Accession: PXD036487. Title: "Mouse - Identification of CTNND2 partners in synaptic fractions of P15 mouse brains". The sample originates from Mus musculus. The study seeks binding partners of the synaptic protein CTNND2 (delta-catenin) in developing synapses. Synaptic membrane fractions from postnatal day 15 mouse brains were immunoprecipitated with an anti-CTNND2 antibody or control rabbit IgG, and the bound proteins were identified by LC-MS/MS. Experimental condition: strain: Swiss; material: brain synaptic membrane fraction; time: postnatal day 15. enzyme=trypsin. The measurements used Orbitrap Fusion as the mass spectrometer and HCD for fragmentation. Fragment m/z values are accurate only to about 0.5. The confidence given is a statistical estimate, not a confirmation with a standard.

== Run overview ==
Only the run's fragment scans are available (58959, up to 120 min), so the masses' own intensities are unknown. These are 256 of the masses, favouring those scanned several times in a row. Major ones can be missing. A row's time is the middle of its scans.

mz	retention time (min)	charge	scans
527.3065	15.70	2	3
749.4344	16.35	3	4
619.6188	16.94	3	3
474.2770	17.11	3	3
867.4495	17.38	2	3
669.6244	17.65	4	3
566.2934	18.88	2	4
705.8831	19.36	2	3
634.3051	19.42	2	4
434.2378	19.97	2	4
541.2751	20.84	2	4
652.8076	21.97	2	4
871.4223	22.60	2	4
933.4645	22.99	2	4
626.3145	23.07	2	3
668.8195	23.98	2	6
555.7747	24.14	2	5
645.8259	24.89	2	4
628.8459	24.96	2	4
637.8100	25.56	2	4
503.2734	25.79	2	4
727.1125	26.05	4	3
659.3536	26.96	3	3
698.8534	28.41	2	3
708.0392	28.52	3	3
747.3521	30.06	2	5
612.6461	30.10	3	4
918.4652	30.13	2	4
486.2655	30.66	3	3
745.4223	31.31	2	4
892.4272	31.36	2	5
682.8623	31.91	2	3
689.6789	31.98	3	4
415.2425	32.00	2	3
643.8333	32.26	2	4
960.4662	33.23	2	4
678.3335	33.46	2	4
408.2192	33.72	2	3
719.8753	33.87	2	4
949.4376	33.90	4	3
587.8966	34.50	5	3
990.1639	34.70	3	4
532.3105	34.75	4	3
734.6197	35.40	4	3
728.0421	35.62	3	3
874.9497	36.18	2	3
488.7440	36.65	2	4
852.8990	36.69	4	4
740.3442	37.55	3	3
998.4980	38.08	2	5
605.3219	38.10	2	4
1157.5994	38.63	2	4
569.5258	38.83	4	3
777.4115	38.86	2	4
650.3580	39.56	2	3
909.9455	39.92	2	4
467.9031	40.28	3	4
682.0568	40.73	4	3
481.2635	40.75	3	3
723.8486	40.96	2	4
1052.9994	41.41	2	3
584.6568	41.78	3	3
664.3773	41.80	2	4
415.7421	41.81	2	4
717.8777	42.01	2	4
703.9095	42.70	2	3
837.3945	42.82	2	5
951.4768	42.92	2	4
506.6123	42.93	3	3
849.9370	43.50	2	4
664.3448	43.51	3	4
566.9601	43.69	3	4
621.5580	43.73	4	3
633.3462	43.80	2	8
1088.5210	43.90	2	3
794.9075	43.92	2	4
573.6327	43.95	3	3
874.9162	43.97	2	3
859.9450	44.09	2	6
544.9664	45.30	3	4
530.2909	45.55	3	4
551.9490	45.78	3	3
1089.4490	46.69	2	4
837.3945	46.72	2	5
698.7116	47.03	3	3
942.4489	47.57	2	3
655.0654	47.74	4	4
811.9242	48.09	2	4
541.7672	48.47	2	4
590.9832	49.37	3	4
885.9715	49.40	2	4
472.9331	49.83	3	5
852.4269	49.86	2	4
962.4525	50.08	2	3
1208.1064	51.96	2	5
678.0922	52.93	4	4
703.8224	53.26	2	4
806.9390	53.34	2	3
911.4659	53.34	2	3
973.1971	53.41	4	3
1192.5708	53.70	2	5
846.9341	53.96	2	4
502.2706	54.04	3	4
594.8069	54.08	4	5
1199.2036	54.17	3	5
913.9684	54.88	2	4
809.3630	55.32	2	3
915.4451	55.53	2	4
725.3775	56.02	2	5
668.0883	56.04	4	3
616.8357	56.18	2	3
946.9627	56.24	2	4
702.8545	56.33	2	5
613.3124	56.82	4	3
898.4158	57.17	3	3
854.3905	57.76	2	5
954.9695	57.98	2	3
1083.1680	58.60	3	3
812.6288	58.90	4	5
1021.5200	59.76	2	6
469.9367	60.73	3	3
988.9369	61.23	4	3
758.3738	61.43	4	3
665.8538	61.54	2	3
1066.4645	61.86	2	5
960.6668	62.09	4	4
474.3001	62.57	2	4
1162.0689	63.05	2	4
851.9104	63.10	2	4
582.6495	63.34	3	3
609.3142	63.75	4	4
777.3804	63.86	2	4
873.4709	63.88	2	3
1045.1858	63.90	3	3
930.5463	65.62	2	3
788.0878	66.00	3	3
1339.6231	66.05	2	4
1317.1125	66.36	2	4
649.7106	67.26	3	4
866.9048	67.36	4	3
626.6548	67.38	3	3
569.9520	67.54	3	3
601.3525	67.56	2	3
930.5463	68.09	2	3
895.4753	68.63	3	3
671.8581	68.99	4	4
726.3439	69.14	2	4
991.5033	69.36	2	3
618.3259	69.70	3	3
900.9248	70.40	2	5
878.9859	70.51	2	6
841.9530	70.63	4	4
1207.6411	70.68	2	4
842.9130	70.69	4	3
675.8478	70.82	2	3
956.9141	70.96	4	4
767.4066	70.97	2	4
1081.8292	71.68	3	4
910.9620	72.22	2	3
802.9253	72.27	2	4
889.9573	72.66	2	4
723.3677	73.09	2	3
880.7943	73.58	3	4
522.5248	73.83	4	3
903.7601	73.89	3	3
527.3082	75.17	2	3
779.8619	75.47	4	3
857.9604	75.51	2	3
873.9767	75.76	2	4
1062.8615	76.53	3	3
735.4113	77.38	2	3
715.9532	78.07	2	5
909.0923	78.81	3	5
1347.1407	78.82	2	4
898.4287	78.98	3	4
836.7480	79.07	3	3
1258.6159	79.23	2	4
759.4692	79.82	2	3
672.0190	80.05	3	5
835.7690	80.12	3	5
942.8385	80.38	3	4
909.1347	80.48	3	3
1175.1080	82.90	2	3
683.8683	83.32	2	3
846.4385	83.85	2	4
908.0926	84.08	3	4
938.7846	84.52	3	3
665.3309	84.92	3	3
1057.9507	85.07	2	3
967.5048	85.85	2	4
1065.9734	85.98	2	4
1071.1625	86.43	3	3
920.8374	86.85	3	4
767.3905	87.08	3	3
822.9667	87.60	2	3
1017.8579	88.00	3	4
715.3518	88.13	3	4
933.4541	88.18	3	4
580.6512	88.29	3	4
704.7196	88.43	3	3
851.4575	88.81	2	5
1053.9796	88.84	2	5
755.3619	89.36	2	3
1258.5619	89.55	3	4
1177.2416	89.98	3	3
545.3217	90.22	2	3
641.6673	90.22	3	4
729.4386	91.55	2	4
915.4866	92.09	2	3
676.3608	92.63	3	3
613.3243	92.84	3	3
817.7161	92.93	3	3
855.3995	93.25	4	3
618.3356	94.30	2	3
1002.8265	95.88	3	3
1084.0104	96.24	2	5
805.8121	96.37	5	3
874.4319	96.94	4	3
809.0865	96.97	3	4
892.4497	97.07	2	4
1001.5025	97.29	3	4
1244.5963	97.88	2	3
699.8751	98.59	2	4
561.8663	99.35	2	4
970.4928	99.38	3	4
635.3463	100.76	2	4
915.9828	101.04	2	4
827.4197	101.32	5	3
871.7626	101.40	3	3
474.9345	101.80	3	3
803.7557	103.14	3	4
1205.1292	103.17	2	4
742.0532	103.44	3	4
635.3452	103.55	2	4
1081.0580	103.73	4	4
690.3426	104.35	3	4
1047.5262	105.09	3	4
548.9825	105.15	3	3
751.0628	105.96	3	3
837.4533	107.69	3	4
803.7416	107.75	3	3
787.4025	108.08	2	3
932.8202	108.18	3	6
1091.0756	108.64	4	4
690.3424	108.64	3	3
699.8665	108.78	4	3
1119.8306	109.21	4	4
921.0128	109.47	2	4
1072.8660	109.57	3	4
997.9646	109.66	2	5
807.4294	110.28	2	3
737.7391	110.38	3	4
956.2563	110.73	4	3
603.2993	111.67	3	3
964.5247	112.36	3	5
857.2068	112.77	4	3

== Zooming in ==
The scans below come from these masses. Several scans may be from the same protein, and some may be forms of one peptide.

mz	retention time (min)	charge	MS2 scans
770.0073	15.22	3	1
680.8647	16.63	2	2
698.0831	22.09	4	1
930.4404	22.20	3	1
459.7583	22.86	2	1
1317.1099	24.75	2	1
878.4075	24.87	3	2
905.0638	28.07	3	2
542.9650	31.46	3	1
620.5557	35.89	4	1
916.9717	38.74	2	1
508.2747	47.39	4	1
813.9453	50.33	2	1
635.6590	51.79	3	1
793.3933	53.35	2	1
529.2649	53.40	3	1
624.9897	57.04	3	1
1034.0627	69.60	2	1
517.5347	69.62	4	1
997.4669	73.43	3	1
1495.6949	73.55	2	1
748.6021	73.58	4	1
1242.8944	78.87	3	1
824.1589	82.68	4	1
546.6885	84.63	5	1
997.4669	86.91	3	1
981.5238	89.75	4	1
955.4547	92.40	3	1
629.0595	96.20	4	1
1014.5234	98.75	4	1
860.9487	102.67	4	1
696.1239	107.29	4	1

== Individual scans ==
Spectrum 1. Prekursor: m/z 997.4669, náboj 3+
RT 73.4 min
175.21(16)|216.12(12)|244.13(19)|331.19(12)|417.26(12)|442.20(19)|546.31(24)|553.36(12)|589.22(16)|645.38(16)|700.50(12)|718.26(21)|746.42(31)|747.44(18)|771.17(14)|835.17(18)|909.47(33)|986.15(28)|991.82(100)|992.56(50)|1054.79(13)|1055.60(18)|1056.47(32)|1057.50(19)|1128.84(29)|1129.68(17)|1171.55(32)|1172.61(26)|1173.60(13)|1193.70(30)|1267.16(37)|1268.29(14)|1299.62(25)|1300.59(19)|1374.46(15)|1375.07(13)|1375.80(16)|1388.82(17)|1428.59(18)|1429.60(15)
Fragment matches:
ion	m/z
y1+	175.21
a2+	216.12
b2+	244.13
b3+	331.19
y3+	417.26
b4-NH3+	442.20
y4+	546.31
b5-NH3+	589.22
y5+	645.38
b6-NH3+ or b13++	718.26
y6+	746.42
y6+ 13C	747.44
y7+	909.47
parent-H2O+++	991.82
y8+	1056.47
y8+ 13C	1057.50
y19++	1128.84
y9+	1171.55
y9+ 13C	1172.61
y10+	1299.62
y10+ 13C	1300.59
y23++	1374.46
y11+	1428.59
y11+ 13C	1429.60
Ranking:
* QDSQFEFKGPQAAQEQDFYTVELER, probability 99%
Source protein: Membrane-associated guanylate kinase, WW and PDZ domain-containing protein 1 (Magi1, Q6RHR9)

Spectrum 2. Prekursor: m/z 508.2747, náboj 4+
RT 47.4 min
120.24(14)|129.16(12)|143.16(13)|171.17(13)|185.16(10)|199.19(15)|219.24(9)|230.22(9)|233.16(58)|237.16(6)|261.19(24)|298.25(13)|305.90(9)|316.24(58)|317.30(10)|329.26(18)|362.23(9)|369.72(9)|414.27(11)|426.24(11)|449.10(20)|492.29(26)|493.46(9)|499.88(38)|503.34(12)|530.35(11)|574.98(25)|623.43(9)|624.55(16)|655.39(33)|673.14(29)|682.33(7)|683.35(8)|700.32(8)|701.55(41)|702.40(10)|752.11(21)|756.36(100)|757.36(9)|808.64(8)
Fragment matches:
ion	m/z
b2-H2O+	171.17
b4+	414.27
y14++ or b14++	701.55
Ranking:
* STKPTLSSALDTAETALAPR, probability 45%
Source protein: Target of Nesh-SH3 variant 3 (Abi3bp, Q59IW8), if the peptide is right

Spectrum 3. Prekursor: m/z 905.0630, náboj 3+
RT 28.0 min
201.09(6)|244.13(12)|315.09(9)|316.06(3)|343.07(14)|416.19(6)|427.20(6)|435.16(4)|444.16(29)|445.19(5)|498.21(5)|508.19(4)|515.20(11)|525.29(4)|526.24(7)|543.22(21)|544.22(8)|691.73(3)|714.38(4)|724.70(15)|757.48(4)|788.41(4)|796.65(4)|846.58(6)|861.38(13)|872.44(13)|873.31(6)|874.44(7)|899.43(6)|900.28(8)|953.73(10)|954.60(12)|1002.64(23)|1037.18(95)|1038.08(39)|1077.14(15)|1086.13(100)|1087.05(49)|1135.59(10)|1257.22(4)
Fragment matches:
ion	m/z
b2+	201.09
b3+	315.09
a4+	416.19
b4-NH3+	427.20
b4+	444.16
b4+ 13C	445.19
a5+	515.20
b5-H2O+	525.29
b5+	543.22
b5+ 13C	544.22
y13++	714.38
y20+++ or y21-H3PO4+++	724.70
y21+++	757.48
y16-NH3++ or y16-H2O++	861.38
parent-H3PO4+++	872.44
y8+	874.44
y18++	953.73
y9+	1002.64
y20-H3PO4++ or y19++	1037.18
y20-H2O++	1077.14
y20++	1086.13
y21++	1135.59
y23++	1257.22
Ranking:
* AENEVPS(ph)PASSHHSSNQPASLTEEK, probability 20%
* AENEVPSPASSHHS(ph)SNQPASLTEEK, probability 10%
* AENEVPSPASSHHSS(ph)NQPASLTEEK, probability 10%
* AENEVPSPASSHHSSNQPAS(ph)LTEEK, probability 10%
Source protein: Membrane-associated guanylate kinase, WW and PDZ domain-containing protein 1 (Magi1, Q6RHR9), if the peptide is right

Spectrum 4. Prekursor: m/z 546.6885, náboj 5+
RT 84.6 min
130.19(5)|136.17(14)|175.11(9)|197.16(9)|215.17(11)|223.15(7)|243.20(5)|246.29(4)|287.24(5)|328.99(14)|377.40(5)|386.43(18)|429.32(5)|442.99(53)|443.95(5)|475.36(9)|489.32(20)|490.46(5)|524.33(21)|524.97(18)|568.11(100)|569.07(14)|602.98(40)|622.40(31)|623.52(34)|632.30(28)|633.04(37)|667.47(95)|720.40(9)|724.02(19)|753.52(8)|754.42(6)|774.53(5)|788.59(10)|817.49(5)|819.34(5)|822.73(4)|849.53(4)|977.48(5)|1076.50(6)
Fragment matches:
ion	m/z
immonium Y	136.17
y1+	175.11
a2+	215.17
b2+	243.20
y5++	328.99
y6++	386.43
y7++	442.99
b12+++ or b8-H2O++	489.32
y8++	524.33
y9++	568.11
y10++	632.30
b11-H2O++ or y16+++	667.47
b12-H2O++	724.02
b13-H2O++	788.59
y13++	817.49
b8-H2O+	977.48
b9-H2O+	1076.50
Ranking:
* ELSQRDEHVQELESYIDRLLVR with an M+2 precursor, probability 99%
Source protein: Rab11 family-interacting protein 5 (Rab11fip5, Q8R361)

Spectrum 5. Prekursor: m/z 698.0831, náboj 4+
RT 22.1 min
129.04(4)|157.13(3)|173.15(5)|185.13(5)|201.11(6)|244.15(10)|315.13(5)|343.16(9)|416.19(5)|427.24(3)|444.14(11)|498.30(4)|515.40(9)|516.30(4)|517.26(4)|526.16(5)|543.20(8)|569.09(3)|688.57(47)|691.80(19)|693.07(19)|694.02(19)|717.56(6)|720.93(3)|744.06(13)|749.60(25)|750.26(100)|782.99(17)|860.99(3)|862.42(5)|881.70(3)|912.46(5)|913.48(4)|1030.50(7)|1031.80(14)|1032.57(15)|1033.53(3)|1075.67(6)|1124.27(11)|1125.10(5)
Fragment matches:
ion	m/z
y1-H2O+	157.13
a2+	173.15
b2+	201.11
b3+	315.13
a4+	416.19
b4+	444.14
b5-NH3+	526.16
b5+	543.20
y19+++	688.57
y22+++	782.99
y15++	860.99
y7+	862.42
y9+	1030.50
y19++	1031.80
y20++	1075.67
y21++	1124.27
Ranking:
* AENEVPSPASSHHSSNQPASLTEEKR, probability 90%
Source protein: Membrane-associated guanylate kinase, WW and PDZ domain-containing protein 1 (Magi1, Q6RHR9)

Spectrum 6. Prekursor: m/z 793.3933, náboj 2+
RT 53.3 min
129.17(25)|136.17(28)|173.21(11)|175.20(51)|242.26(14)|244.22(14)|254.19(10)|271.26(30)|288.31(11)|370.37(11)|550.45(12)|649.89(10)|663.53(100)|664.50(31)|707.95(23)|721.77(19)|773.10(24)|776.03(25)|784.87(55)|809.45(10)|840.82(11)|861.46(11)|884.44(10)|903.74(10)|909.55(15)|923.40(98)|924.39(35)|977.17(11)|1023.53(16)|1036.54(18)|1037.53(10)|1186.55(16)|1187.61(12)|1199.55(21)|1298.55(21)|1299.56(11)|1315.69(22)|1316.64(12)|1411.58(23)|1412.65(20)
Fragment matches:
ion	m/z
immonium Y	136.17
y1+	175.20
b3-NH3+	254.19
b3+ or y2-NH3+	271.26
y2+	288.31
y3-NH3+	370.37
y4+	550.45
y5+	663.53
y5+ 13C	664.50
parent-H2O++	784.87
y7+	909.55
b8+	923.40
b8+ 13C	924.39
y8+	1023.53
b9+	1036.54
b9+ 13C	1037.53
y9+	1186.55
y9+ 13C	1187.61
b10+	1199.55
b11+	1298.55
b11+ 13C	1299.56
y10+	1315.69
y10+ 13C	1316.64
b12+	1411.58
b12+ 13C	1412.65
Ranking:
* GGREYNMDLYVLR, probability 99%
Source protein: Membrane-associated guanylate kinase, WW and PDZ domain-containing protein 1 (Magi1, Q6RHR9)

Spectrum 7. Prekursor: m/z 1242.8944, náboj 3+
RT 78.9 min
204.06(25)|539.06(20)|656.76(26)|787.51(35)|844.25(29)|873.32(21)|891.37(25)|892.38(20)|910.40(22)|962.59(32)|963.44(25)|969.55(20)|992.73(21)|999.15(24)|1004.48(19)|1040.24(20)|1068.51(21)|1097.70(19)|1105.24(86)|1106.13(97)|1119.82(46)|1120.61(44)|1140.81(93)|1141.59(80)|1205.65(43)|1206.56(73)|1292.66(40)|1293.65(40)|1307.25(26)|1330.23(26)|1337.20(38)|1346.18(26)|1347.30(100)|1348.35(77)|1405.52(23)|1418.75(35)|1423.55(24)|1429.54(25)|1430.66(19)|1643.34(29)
Fragment matches:
ion	m/z
b9-H2O+	873.32
b9+	891.37
y17++	962.59
y20++	1105.24
y21++	1140.81
y11+	1205.65
y12+	1292.66
y12+ 13C	1293.65
y13+	1405.52
y27++	1418.75
Ranking:
* SQASEASETPMAASVAPSTPEEYLSGPEEDTSTLEK, probability 90%
Source protein: Melanoma-associated antigen H1 (Mageh1, Q9NWG9)

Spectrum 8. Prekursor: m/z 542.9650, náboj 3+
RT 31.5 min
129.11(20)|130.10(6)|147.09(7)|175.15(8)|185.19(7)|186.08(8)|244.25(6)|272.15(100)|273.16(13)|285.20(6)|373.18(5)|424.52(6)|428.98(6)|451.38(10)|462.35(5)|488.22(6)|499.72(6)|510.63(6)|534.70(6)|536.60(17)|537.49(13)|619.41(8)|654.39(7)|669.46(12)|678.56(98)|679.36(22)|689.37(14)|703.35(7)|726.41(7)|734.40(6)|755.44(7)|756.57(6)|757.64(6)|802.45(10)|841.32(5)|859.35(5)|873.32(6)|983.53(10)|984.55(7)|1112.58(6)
Fragment matches:
ion	m/z
y1+	175.15
b2+	186.08
y2+	272.15
y3+	373.18
y9++	451.38
b14-H2O++	669.46
b14++	678.56
b7+	726.41
y10-NH3+ or a10+	983.53
Ranking:
* GQLTNIVSPTAATTPR, probability 85%
Source protein: Neuron navigator 1 (Nav1, Q8CH77)

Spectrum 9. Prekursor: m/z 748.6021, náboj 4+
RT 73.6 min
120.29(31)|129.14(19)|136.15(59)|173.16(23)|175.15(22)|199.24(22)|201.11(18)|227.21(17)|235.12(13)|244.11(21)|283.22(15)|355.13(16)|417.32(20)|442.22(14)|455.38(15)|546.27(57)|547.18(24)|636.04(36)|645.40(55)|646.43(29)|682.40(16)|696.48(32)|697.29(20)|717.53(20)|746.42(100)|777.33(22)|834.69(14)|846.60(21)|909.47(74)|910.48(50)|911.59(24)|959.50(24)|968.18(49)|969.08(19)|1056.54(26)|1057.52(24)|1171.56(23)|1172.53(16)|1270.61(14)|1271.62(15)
Fragment matches:
ion	m/z
immonium F	120.29
immonium Y	136.15
y1+	175.15
b2+	244.11
y3+	417.32
y7++	455.38
y4+	546.27
y4+ 13C	547.18
y5+	645.40
y5+ 13C	646.43
b12++	682.40
y6+	746.42
b15++	846.60
y7+	909.47
b17++	968.18
y8+	1056.54
y9+	1171.56
y9+ 13C	1172.53
Ranking:
* QDSQFEFKGPQAAQEQDFYTVELER with an M+1 precursor, probability 99%
Source protein: Membrane-associated guanylate kinase, WW and PDZ domain-containing protein 1 (Magi1, Q6RHR9)

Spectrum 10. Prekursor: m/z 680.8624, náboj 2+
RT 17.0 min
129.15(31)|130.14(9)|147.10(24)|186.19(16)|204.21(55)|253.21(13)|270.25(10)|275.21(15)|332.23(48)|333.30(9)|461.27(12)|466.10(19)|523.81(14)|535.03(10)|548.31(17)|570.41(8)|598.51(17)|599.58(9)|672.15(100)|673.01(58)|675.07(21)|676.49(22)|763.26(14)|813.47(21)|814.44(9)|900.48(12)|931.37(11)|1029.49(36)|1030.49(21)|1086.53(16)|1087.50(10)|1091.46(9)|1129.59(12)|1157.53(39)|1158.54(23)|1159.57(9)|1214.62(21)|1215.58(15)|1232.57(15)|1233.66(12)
Fragment matches:
ion	m/z
y1-H2O+	129.15
y1+	147.10
y2-H2O+	186.19
y2+	204.21
b2-NH3+	253.21
b2+	270.25
y3+	275.21
y4+	332.23
y5+	461.27
y6+	548.31
a5+	570.41
b5+	598.51
b5+ 13C	599.58
parent-H2O++	672.15
y8+	763.26
b7+	813.47
b7+ 13C	814.44
b8+	900.48
b9+	1029.49
b9+ 13C	1030.49
b10+	1086.53
b10+ 13C	1087.50
y11+	1091.46
a11+	1129.59
b11+	1157.53
b11+ 13C	1158.54
b12+	1214.62
b12+ 13C	1215.58
Ranking:
* LRQSLSQSEGAGK, probability 99%
Source protein: Oxysterol-binding protein (Osbpl6, Q5DTM2)

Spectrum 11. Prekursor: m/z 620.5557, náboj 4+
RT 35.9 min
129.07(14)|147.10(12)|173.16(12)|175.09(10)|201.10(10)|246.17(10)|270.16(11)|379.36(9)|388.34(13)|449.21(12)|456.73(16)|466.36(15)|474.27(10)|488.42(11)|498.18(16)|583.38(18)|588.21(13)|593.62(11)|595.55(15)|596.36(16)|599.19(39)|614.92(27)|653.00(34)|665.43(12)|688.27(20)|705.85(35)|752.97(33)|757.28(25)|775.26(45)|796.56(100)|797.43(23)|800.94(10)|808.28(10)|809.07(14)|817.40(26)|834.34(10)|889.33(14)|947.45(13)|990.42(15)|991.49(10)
Fragment matches:
ion	m/z
a1+ or y1-H2O+	129.07
y1+	147.10
y5++	246.17
b7++	388.34
b9++	488.42
b11++	588.21
y13++	653.00
y7+ or y20+++	665.43
b6+	688.27
y15++	752.97
b7-H2O+	757.28
b7+	775.26
y16++	796.56
y9+	889.33
y10+	990.42
y10+ 13C	991.49
Ranking:
* RQNSSDSISSLNSITSHSSIGSSK, probability 90%
Source protein: Neuron navigator 1 (Nav1, Q8CH77)

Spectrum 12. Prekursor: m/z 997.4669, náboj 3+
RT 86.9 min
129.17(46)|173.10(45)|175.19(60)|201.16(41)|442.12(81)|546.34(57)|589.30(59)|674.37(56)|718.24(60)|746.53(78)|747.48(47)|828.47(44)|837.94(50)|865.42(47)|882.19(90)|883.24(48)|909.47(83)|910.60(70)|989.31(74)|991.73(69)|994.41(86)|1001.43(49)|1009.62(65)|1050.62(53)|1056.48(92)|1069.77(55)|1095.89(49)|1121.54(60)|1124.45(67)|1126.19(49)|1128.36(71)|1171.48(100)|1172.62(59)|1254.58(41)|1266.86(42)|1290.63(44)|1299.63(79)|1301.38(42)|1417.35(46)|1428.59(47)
The same precursor as scan 1, but 13 min later. Shared peaks include scan 1's y4+, y6+, y7+, y8+, y9+, y10+, y11+ and y19++.
Fragment matches:
ion	m/z
y1+	175.19
y4+	546.34
b13++ or b6-NH3+	718.24
y6+	746.53
y6+ 13C	747.48
b7+	882.19
b7+ 13C	883.24
y7+	909.47
parent-H2O+++	991.73
y8+	1056.48
y19++	1128.36
y9+	1171.48
y9+ 13C	1172.62
y21++	1266.86
y10+	1299.63
y11+	1428.59
Ranking:
* QDSQFEFKGPQAAQEQDFYTVELER, probability 99%
Source protein: Membrane-associated guanylate kinase, WW and PDZ domain-containing protein 1 (Magi1, Q6RHR9)

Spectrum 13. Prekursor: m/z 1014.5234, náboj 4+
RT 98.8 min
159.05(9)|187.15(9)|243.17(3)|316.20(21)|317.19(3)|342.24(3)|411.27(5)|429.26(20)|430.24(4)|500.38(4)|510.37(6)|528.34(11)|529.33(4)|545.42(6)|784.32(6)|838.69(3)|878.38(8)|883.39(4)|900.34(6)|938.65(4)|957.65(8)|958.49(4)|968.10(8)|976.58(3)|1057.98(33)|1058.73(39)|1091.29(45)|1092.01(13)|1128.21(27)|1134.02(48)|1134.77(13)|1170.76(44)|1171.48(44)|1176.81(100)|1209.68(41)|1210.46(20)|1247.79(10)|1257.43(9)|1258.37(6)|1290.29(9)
Fragment matches:
ion	m/z
a2+	159.05
b2+	187.15
b3+	316.20
b4-H2O+	411.27
b4+	429.26
b4+ 13C	430.24
a5+	500.38
b5-H2O+	510.37
b5+	528.34
b5+ 13C	529.33
y23+++	838.69
b8+	883.39
y18++	957.65
y27+++	976.58
y20++ or y29+++	1057.98
y30+++	1091.29
y31+++	1134.02
y33+++	1209.68
y23++	1257.43
y35+++	1290.29
Ranking:
* SVELVQQVDEDDAIYHVISPALSGNTKPQDFVILASR with an M+1 precursor, probability 35%
* SVELVQQVDEDDAIYHVISPALSGNTKPQDFVILASR(cit), probability 30%
* SVELVQQVDEDDAIYHVISPALSGN(deam)TKPQDFVILASR, probability 10%
* SVELVQQVDEDDAIYHVISPALSGNTKPQ(deam)DFVILASR, probability 5%
Source protein: Acyl-coenzyme A thioesterase 11 (Acot11, Q8VHQ9)

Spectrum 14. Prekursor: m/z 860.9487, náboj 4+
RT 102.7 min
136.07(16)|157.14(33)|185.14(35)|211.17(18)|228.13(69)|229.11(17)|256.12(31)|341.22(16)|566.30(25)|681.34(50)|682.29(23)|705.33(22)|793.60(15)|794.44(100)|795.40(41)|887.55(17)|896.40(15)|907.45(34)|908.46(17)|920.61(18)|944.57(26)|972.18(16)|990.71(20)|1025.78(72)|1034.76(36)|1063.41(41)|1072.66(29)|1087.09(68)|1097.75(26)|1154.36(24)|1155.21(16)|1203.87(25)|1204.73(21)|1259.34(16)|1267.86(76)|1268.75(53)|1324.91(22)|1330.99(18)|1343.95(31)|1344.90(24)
Fragment matches:
ion	m/z
immonium Y	136.07
y1-H2O+	157.14
b2-NH3+	211.17
b2+	228.13
b3+	341.22
y4+	566.30
y5+	681.34
y5+ 13C	682.29
b14++	793.60
y6+	794.44
y6+ 13C	795.40
y22+++	896.40
y7+	907.45
y7+ 13C	908.46
y24+++	972.18
b21++	1203.87
b22++	1267.86
y22++	1343.95
Ranking:
* LNLGEEVPVIIHRDNIISDYDQIIDYVER, probability 90%
Source protein: Ganglioside-induced differentiation-associated protein 1-like 1 (Gdap1l1, Q8VE33)

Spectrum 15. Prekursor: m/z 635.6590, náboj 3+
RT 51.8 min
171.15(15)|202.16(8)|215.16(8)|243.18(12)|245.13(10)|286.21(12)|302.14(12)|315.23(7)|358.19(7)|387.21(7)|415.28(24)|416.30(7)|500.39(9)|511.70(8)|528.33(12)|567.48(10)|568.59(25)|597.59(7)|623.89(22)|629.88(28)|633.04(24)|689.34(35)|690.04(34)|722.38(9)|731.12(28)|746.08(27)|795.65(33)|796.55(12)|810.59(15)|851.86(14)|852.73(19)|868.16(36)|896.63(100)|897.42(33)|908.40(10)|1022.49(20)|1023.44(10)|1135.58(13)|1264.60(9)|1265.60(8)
Fragment matches:
ion	m/z
b2+	171.15
b3+	286.21
a4+	387.21
b4+	415.28
b4+ 13C	416.30
a5+	500.39
y9++	511.70
b5+	528.33
y10++	568.59
y11-H2O++	623.89
parent-H2O+++	629.88
y11++	633.04
y12++	689.34
y6+	722.38
y13++	746.08
y14++	810.59
y15++	868.16
y16++	896.63
y8+	908.40
y9+	1022.49
y9+ 13C	1023.44
y10+	1135.58
y11+	1264.60
y11+ 13C	1265.60
Ranking:
* IGDEILEINGETTKNMK, probability 99%
Source protein: Membrane-associated guanylate kinase, WW and PDZ domain-containing protein 1 (Magi1, Q6RHR9)

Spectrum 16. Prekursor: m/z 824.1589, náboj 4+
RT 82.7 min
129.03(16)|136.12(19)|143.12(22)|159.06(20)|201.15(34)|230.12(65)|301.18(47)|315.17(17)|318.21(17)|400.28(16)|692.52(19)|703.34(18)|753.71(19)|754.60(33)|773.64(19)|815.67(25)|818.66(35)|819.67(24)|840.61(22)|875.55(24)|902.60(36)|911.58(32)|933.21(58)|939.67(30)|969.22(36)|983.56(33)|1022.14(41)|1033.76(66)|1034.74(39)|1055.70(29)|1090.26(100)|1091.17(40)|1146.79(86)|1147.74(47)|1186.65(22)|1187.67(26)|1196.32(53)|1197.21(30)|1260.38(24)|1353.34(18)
Fragment matches:
ion	m/z
y1-H2O+	129.03
immonium W	159.06
b2+	230.12
b3+	301.18
b4+	400.28
y21+++	840.61
b8+ or y22+++	902.60
y15++	911.58
y16++	969.22
b9-H2O+	983.56
y26+++	1022.14
y17++	1033.76
y18++	1090.26
y19++	1146.79
y20++	1196.32
y21++	1260.38
y22++	1353.34
Ranking:
* TQAVGMWQVLLEDGVLNHVDQERHFQDK with an M+1 precursor, probability 85%
Source protein: Rap guanine nucleotide exchange factor 4 (Rapgef4, Q9EQZ6)

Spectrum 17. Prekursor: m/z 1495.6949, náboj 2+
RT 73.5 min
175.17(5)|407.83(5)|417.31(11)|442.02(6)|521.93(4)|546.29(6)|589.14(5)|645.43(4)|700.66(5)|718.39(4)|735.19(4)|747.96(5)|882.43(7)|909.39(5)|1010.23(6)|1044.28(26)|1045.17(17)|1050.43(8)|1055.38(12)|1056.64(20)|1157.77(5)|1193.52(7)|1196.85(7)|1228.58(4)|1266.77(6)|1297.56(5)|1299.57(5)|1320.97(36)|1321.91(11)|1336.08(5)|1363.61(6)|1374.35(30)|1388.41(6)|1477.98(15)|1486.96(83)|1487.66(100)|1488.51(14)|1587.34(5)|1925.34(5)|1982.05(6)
Same neutral mass as scan 1, at another charge and at about the same time. Shared peaks include that scan's y1+, y3+, y4+, y5+, y7+, y8+, y10+ and y23++.
Fragment matches:
ion	m/z
y1+	175.17
y3+	417.31
y4+	546.29
b5-NH3+	589.14
y5+	645.43
b6-NH3+	718.39
b7+	882.43
y7+	909.39
b9-NH3+	1050.43
y18++	1055.38
y8+	1056.64
y21++	1266.77
y10+	1299.57
b12+	1363.61
y23++	1374.35
parent-H2O++	1486.96
parent-NH3++	1487.66
Ranking:
* QDSQFEFKGPQAAQEQDFYTVELER, probability 99%
Source protein: Membrane-associated guanylate kinase, WW and PDZ domain-containing protein 1 (Magi1, Q6RHR9)

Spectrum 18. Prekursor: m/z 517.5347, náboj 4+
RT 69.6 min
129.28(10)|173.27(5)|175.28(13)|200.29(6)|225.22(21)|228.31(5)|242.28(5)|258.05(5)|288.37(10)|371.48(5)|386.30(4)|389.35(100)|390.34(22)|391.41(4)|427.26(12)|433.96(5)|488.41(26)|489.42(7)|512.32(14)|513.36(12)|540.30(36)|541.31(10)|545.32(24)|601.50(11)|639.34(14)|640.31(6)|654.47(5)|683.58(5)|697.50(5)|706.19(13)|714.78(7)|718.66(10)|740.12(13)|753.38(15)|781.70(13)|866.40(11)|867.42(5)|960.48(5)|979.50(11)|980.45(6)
Fragment matches:
ion	m/z
y1+	175.28
b2+	225.22
y2+	288.37
y3+	389.35
y3+ 13C	390.34
b4+	427.26
b8++	433.96
y4+	488.41
y4+ 13C	489.42
a5+	512.32
b5+	540.30
b5+ 13C	541.31
y11++	601.50
b6+	639.34
b6+ 13C	640.31
b12++	654.47
y13-H2O++	706.19
b14++	740.12
b7+	753.38
b15-H2O++	781.70
b8+	866.40
b8+ 13C	867.42
y9+	960.48
b9+	979.50
b9+ 13C	980.45
Ranking:
* SHSDIVNLIKEAGNTVTLR, probability 99%
Source protein: Membrane-associated guanylate kinase, WW and PDZ domain-containing protein 1 (Magi1, Q6RHR9)

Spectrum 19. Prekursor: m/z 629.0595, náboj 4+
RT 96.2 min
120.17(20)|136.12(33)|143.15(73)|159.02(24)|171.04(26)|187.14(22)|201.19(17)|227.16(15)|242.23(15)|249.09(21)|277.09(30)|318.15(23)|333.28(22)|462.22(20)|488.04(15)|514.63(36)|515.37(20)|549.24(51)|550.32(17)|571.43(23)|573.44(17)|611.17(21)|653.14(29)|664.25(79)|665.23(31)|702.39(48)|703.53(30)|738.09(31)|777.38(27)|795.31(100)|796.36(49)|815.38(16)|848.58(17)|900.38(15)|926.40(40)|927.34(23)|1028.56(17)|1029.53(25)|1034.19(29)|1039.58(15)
Fragment matches:
ion	m/z
immonium F	120.17
a2+	143.15
b2+	171.04
b3+	318.15
y3+	333.28
y4+	462.22
y5+	549.24
y5+ 13C	550.32
y6+	664.25
y6+ 13C	665.23
b13++	738.09
y7-H2O+	777.38
y7+	795.31
y7+ 13C	796.36
y8+	926.40
y8+ 13C	927.34
y18++	1034.19
y9+	1039.58
Ranking:
* GIFEPFGRIESIQLMMDSETGR, probability 99%
Source protein: RNA-binding protein 39 (Rbm39, Q8VH51)

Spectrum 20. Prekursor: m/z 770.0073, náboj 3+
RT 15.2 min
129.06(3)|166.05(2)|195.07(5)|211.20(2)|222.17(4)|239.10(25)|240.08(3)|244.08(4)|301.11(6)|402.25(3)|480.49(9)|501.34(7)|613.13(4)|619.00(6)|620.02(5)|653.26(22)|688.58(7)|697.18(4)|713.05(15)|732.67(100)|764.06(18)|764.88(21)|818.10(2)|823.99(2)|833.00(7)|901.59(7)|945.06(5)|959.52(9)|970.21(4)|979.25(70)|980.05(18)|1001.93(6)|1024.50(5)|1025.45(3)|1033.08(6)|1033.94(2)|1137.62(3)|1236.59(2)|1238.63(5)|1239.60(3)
Fragment matches:
ion	m/z
y1-H2O+	129.06
y3++	166.05
y2+	244.08
b4-H2O+	402.25
y9++	501.34
y12++	653.26
parent-H2O+++	764.06
y15-H2O++	823.99
y15++	833.00
y16++	901.59
y17++	945.06
y18++	1001.93
b19++	1033.08
Ranking:
* SSMNSHMTQSTDNRQQSGSPK, probability 90%
Source protein: CDKN2A-interacting protein (Cdkn2aip, Q8BI72)

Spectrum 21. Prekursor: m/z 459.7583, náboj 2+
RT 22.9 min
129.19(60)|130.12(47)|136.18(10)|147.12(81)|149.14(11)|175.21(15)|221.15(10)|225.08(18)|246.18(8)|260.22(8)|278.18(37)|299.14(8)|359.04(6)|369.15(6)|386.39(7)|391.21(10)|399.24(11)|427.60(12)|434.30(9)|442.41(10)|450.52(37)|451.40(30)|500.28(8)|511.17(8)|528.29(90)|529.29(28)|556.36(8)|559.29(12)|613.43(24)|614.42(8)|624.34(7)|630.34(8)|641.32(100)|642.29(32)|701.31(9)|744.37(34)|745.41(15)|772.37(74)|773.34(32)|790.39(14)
Fragment matches:
ion	m/z
a1+ or y1-H2O+	129.19
y1+	147.12
y2-H2O+	260.22
y2+	278.18
y3+	391.21
b3+	399.24
parent-H2O++	450.52
a4+	500.28
b4-NH3+	511.17
b4+	528.29
b4+ 13C	529.29
b5-NH3+	624.34
b5+	641.32
b5+ 13C	642.29
b6+	772.37
b6+ 13C	773.34
Ranking:
* RLEEIMK, probability 75%

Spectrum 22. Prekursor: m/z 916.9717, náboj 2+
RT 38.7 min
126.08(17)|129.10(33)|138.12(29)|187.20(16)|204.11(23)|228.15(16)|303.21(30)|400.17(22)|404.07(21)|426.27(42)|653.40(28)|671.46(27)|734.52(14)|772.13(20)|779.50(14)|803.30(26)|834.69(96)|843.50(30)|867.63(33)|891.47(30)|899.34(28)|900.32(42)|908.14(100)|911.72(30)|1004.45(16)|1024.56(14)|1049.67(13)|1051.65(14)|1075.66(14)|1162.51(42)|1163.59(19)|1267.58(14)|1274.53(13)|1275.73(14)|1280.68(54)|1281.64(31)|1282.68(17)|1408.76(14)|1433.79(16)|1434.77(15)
Fragment matches:
ion	m/z
b2+	228.15
y2+	303.21
b4+	400.17
y3+	404.07
b7-H2O+	653.40
b7+	671.46
y15++	803.30
b16++	834.69
y16++	867.63
y7+	891.47
parent-H2O++	908.14
y8+	1004.45
y9+	1075.66
y10+	1162.51
y10+ 13C	1163.59
y11+	1275.73
y13+	1433.79
y13+ 13C	1434.77
Ranking:
* VKGDGTISAITEKETHF, probability 99%
Source protein: Sodium- and chloride-dependent GABA transporter 3 (Slc6a11, P31650)

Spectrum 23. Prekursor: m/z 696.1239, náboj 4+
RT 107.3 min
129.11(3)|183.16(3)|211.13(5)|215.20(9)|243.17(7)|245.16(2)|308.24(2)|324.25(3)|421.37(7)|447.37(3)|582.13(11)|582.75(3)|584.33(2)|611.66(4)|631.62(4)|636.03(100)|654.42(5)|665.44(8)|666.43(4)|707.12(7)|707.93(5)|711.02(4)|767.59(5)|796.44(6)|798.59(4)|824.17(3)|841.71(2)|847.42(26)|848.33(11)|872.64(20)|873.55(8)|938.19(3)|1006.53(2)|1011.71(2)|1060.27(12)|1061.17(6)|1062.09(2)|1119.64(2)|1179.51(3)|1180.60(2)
Fragment matches:
ion	m/z
y1-H2O+	129.11
a2+	215.20
y4+	447.37
y15+++	582.13
y5+	584.33
y11++	654.42
y18+++	707.12
y12++	711.02
y13++	767.59
y14++	824.17
y22+++	847.42
y15++	872.64
y16++	938.19
y18++	1060.27
y10+	1179.51
y10+ 13C	1180.60
Ranking:
* LEPPLIPFMPLLIKDMTFTHEGNK, probability 99%
Source protein: Rap guanine nucleotide exchange factor 4 (Rapgef4, Q9EQZ6)

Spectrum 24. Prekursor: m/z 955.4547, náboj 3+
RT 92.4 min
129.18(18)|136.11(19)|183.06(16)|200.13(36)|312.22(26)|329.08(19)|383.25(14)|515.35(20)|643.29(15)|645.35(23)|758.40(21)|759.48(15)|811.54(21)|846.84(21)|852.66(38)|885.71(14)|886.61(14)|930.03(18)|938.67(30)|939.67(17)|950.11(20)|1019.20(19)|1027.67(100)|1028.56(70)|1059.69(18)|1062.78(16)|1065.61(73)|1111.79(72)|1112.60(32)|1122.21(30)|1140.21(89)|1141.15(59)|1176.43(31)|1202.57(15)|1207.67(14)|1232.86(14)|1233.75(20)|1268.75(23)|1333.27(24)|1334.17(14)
Fragment matches:
ion	m/z
b2-NH3+	183.06
b2+	200.13
y2+	312.22
b3+	329.08
b4-NH3+	383.25
b5+	515.35
b7+	643.29
y5+	645.35
y6+	758.40
b9+	811.54
y19++	1027.67
y21++	1111.79
y22++	1140.21
y10+	1202.57
y25++	1268.75
y26++	1333.27
Ranking:
* AQEADAGPAPWASGPNAACELVLTTMHR, probability 90%
Source protein: Rab11 family-interacting protein 5 (Rab11fip5, Q8R361)

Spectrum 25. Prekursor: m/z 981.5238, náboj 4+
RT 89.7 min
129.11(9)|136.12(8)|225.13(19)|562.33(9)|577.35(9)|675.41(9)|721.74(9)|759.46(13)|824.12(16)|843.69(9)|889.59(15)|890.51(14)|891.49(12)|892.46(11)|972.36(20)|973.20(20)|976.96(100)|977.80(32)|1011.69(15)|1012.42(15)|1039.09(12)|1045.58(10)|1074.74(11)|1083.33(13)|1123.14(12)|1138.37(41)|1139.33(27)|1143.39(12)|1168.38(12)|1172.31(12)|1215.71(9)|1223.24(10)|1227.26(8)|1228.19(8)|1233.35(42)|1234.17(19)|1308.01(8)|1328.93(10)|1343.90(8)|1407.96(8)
Fragment matches:
ion	m/z
y1-H2O+	129.11
b2+	225.13
y5+	562.33
y6+	675.41
b20+++	721.74
b21+++	759.46
y16++	824.12
y8+	889.59
parent-H2O++++	976.96
b29+++	1011.69
b30+++	1045.58
y10+	1074.74
b31+++	1083.33
b21++	1138.37
y35-H2O+++	1227.26
y35+++	1233.35
y27++	1407.96
Ranking:
* SHSDIVNLIKEAGNTVTLRIIPGDESSNATLLTNAEK with an M+2 precursor, probability 85%
Source protein: Membrane-associated guanylate kinase, WW and PDZ domain-containing protein 1 (Magi1, Q6RHR9)

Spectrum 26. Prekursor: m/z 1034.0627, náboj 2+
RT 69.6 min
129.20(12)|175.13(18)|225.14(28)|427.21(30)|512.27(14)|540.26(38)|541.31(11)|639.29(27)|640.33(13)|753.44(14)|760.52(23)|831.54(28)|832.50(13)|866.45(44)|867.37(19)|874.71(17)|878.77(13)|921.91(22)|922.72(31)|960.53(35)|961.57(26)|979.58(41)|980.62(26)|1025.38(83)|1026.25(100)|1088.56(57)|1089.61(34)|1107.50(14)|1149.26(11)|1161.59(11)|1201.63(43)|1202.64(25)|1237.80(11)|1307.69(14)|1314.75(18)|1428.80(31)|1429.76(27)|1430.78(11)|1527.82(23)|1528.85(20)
Same neutral mass as scan 18, at another charge and at about the same time. Recurring here: scan 18's b4+, b5+, b6+, b7+, b8+, b9+, y1+ and y9+.
Fragment matches:
ion	m/z
y1+	175.13
b2+	225.14
b4+	427.21
a5+	512.27
b5+	540.26
b5+ 13C	541.31
b6+	639.29
b6+ 13C	640.33
b7+	753.44
y7+	760.52
y8+	831.54
y8+ 13C	832.50
b8+	866.45
b8+ 13C	867.37
y16++	878.77
y17++	921.91
y9+	960.53
b9+	979.58
b9+ 13C	980.62
parent-H2O++	1025.38
y10+	1088.56
y10+ 13C	1089.61
b10+	1107.50
y11+	1201.63
y11+ 13C	1202.64
b12+	1307.69
y12+	1314.75
y13+	1428.80
y13+ 13C	1429.76
y14+	1527.82
y14+ 13C	1528.85
Ranking:
* SHSDIVNLIKEAGNTVTLR, probability 99%
Source protein: Membrane-associated guanylate kinase, WW and PDZ domain-containing protein 1 (Magi1, Q6RHR9)

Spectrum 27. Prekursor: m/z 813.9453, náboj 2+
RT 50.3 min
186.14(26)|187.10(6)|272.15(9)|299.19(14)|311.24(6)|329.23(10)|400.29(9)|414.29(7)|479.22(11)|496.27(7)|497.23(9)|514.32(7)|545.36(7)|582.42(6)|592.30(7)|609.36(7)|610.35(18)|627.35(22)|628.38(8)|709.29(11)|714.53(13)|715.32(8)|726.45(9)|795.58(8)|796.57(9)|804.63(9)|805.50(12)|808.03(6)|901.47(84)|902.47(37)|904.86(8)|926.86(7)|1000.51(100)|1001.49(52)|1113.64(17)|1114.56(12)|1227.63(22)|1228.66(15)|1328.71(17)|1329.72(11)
The same neutral mass as scan 8, in a different charge state, but 19 min later. Recurring here: scan 8's b2+, b7+ and y2+.
Fragment matches:
ion	m/z
b2+	186.14
y2+	272.15
b3+	299.19
b4+	400.29
b5-H2O+	496.27
b5-NH3+	497.23
b5+	514.32
y5+	545.36
b6-H2O+	609.36
b6-NH3+	610.35
b6+	627.35
b6+ 13C	628.38
b7-NH3+	709.29
b7+	726.45
b8-H2O+	795.58
b8-NH3+ or y8-H2O+	796.57
y9+	901.47
y9+ 13C	902.47
y10+	1000.51
y10+ 13C	1001.49
y11+	1113.64
y11+ 13C	1114.56
y12+	1227.63
y12+ 13C	1228.66
y13+	1328.71
y13+ 13C	1329.72
Ranking:
* GQLTNIVSPTAATTPR, probability 99%
Source protein: Neuron navigator 1 (Nav1, Q8CH77)

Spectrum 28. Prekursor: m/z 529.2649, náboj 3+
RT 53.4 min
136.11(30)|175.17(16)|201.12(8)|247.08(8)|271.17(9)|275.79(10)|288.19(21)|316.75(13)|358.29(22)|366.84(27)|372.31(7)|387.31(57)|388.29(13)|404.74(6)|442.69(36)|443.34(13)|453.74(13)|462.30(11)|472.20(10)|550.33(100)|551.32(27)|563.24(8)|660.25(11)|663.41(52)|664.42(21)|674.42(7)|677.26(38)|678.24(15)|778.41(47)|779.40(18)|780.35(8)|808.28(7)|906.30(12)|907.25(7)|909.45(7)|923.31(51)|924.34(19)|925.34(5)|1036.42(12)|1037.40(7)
Same neutral mass as scan 6, at another charge and at about the same time. Shared peaks include that scan's b8+, b9+, y1+, y2+, y4+, y5+ and y7+.
Fragment matches:
ion	m/z
immonium Y	136.11
y1+	175.17
b3+	271.17
y4++	275.79
y2+	288.19
a4+	372.31
y3+	387.31
y3+ 13C	388.29
b7++	404.74
b8++	462.30
y4+	550.33
y4+ 13C	551.32
b5+	563.24
b6-NH3+	660.25
y5+	663.41
y5+ 13C	664.42
b6+	677.26
b6+ 13C	678.24
y6+	778.41
y6+ 13C	779.40
b7+	808.28
b8-NH3+	906.30
b8-NH3+ 13C	907.25
y7+	909.45
b8+	923.31
b8+ 13C	924.34
b9+	1036.42
b9+ 13C	1037.40
Ranking:
* GGREYNMDLYVLR, probability 99%
Source protein: Membrane-associated guanylate kinase, WW and PDZ domain-containing protein 1 (Magi1, Q6RHR9)

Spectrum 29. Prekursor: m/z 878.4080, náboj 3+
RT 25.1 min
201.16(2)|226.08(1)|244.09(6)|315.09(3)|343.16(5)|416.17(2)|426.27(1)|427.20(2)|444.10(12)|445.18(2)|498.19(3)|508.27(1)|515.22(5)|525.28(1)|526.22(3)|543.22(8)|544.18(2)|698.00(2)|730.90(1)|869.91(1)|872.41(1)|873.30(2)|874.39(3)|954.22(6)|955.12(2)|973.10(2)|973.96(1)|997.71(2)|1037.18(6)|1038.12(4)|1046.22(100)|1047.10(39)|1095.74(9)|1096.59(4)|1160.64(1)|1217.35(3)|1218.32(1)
Against scan 5, this peptide measures about 156.10 Da lighter. The peaks in common include that scan's b3+, b4+ and b5+. Moved by the same mass, divided by the ion's charge: scan 5's y9+ to 874.39 (y8+ here), y19++ to 954.22 (y18++ here), y20++ to 997.71 (y19++ here), y21++ to 1046.22 (y20++ here).
Fragment matches:
ion	m/z
b3+	315.09
b4-NH3+	427.20
b4+	444.10
b4+ 13C	445.18
a5+	515.22
b5-NH3+	526.22
b5+	543.22
b5+ 13C	544.18
y8+	874.39
y18++	954.22
y19++	997.71
y20-H2O++	1037.18
y20++	1046.22
y21++	1095.74
y23++	1217.35
Ranking:
* AENEVPSPASSHHSSNQPASLTEEK, probability 90%
Source protein: Membrane-associated guanylate kinase, WW and PDZ domain-containing protein 1 (Magi1, Q6RHR9)

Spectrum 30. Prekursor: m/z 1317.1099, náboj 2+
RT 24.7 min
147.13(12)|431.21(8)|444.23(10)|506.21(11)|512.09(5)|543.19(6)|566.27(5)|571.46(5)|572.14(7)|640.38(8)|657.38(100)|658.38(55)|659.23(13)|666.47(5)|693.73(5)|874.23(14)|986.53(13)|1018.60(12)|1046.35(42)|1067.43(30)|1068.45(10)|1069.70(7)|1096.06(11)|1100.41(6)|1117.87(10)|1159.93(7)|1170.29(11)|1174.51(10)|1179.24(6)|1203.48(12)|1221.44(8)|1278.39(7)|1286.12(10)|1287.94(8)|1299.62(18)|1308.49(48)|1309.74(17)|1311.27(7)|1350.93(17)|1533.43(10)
The same neutral mass as scan 29, in a different charge state and at about the same time. Shared peaks include scan 29's b4+, b5+, y8+ and y20++.
Fragment matches:
ion	m/z
y1+	147.13
b4+	444.23
y4+	506.21
b5+	543.19
b6+	640.38
y8+	874.23
y20++	1046.35
b11+	1069.70
y22++	1159.93
y11+	1203.48
parent-H2O++	1308.49
Ranking:
* AENEVPSPASSHHSSNQPASLTEEK, probability 90%
Source protein: Membrane-associated guanylate kinase, WW and PDZ domain-containing protein 1 (Magi1, Q6RHR9)

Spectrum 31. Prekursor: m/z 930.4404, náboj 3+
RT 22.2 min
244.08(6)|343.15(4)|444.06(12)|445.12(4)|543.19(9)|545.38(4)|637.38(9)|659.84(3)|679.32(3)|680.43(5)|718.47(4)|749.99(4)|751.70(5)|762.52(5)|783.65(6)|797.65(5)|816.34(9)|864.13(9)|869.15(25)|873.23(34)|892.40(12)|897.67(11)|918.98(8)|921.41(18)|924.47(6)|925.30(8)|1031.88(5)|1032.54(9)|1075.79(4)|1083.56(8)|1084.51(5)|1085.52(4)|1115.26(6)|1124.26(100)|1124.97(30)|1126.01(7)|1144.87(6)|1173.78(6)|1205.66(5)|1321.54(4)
Same neutral mass as scan 5, at another charge and at about the same time. Recurring here: scan 5's b4+, b5+, y19++, y20++ and y21++.
Fragment matches:
ion	m/z
b4+	444.06
b4+ 13C	445.12
b5+	543.19
y12++	680.43
b16++	816.34
y24+++	864.13
parent-H2O+++	924.47
y19++	1031.88
y20++	1075.79
y21++	1124.26
y22++	1173.78
Ranking:
* AENEVPSPASSHHSSNQPASLTEEKR, probability 90%
Source protein: Membrane-associated guanylate kinase, WW and PDZ domain-containing protein 1 (Magi1, Q6RHR9)

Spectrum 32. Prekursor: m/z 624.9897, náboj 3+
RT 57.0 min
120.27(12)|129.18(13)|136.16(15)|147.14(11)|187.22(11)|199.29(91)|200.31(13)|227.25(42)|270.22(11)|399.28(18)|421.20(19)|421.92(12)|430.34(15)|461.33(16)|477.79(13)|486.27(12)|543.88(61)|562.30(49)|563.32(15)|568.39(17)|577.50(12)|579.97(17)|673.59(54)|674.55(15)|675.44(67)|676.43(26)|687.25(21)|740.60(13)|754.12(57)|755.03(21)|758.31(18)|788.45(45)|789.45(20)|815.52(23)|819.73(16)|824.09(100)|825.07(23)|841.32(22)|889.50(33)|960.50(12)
Fragment matches:
ion	m/z
y1-H2O+	129.18
y1+	147.14
a2+	199.29
b2+	227.25
y4+	461.33
y5+	562.30
y5+ 13C	563.32
y6+	675.44
y6+ 13C	676.43
y7+	788.45
y7+ 13C	789.45
y16++	824.09
y8+	889.50
y9+	960.50
Ranking:
* IIPGDESSNATLLTNAEK, probability 90%
Source protein: Membrane-associated guanylate kinase, WW and PDZ domain-containing protein 1 (Magi1, Q6RHR9)

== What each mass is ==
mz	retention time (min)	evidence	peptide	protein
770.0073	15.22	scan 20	SSMNSHMTQSTDNRQQSGSPK	Cdkn2aip
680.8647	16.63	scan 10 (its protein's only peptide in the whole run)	LRQSLSQSEGAGK	Osbpl6 (rests on one peptide)
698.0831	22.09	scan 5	AENEVPSPASSHHSSNQPASLTEEKR	Magi1
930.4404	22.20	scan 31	AENEVPSPASSHHSSNQPASLTEEKR	Magi1
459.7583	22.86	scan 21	RLEEIMK (uncertain)	-
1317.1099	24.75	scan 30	AENEVPSPASSHHSSNQPASLTEEK	Magi1
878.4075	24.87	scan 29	AENEVPSPASSHHSSNQPASLTEEK	Magi1
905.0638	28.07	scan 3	AENEVPS(ph)PASSHHSSNQPASLTEEK (only a guess)	Magi1, if the peptide is right
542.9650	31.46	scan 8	GQLTNIVSPTAATTPR	Nav1
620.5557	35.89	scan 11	RQNSSDSISSLNSITSHSSIGSSK	Nav1
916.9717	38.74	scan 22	VKGDGTISAITEKETHF	Slc6a11
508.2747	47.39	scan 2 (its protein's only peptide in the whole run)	STKPTLSSALDTAETALAPR (only a guess)	Abi3bp, if the peptide is right (rests on one peptide)
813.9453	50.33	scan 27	GQLTNIVSPTAATTPR	Nav1
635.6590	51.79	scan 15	IGDEILEINGETTKNMK	Magi1
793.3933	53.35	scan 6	GGREYNMDLYVLR	Magi1
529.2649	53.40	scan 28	GGREYNMDLYVLR	Magi1
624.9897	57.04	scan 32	IIPGDESSNATLLTNAEK	Magi1
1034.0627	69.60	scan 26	SHSDIVNLIKEAGNTVTLR	Magi1
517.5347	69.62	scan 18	SHSDIVNLIKEAGNTVTLR	Magi1
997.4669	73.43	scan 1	QDSQFEFKGPQAAQEQDFYTVELER	Magi1
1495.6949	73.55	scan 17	QDSQFEFKGPQAAQEQDFYTVELER	Magi1
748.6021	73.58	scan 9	QDSQFEFKGPQAAQEQDFYTVELER with an M+1 precursor	Magi1
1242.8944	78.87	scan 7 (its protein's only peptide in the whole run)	SQASEASETPMAASVAPSTPEEYLSGPEEDTSTLEK	Mageh1 (rests on one peptide)
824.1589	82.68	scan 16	TQAVGMWQVLLEDGVLNHVDQERHFQDK with an M+1 precursor	Rapgef4
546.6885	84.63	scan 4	ELSQRDEHVQELESYIDRLLVR with an M+2 precursor	Rab11fip5
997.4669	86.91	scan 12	QDSQFEFKGPQAAQEQDFYTVELER	Magi1
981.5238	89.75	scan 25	SHSDIVNLIKEAGNTVTLRIIPGDESSNATLLTNAEK with an M+2 precursor	Magi1
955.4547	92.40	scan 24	AQEADAGPAPWASGPNAACELVLTTMHR	Rab11fip5
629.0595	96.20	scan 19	GIFEPFGRIESIQLMMDSETGR	Rbm39
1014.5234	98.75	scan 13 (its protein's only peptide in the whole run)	SVELVQQVDEDDAIYHVISPALSGNTKPQDFVILASR with an M+1 precursor (modification uncertain)	Acot11 (rests on one peptide)
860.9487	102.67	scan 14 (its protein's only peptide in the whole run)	LNLGEEVPVIIHRDNIISDYDQIIDYVER	Gdap1l1 (rests on one peptide)
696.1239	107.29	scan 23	LEPPLIPFMPLLIKDMTFTHEGNK	Rapgef4

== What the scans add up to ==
- Scans 1, 5, 6, 9, 12, 15, 17, 18, 25, 26, 28, 29, 30, 31 and 32: 8 peptides of Membrane-associated guanylate kinase, WW and PDZ domain-containing protein 1 (Magi1, Q6RHR9). These scans cover residues 924-949, 1051-1087, 1113-1137, 1148-1160 and 1175-1191 of its 1471 residues. Scan 3 may belong here too.
- Scans 4 and 24: 2 peptides of Rab11 family-interacting protein 5 (Rab11fip5, Q8R361). These scans cover residues 88-115 and 607-628 of its 645 residues.
- Scans 8, 11 and 27: 2 peptides of Neuron navigator 1 (Nav1, Q8CH77). These scans cover residues 991-1006 and 1176-1199 of its 1875 residues.
- Scans 16 and 23: 2 peptides of Rap guanine nucleotide exchange factor 4 (Rapgef4, Q9EQZ6). These scans cover residues 256-283 and 916-939 of its 1011 residues.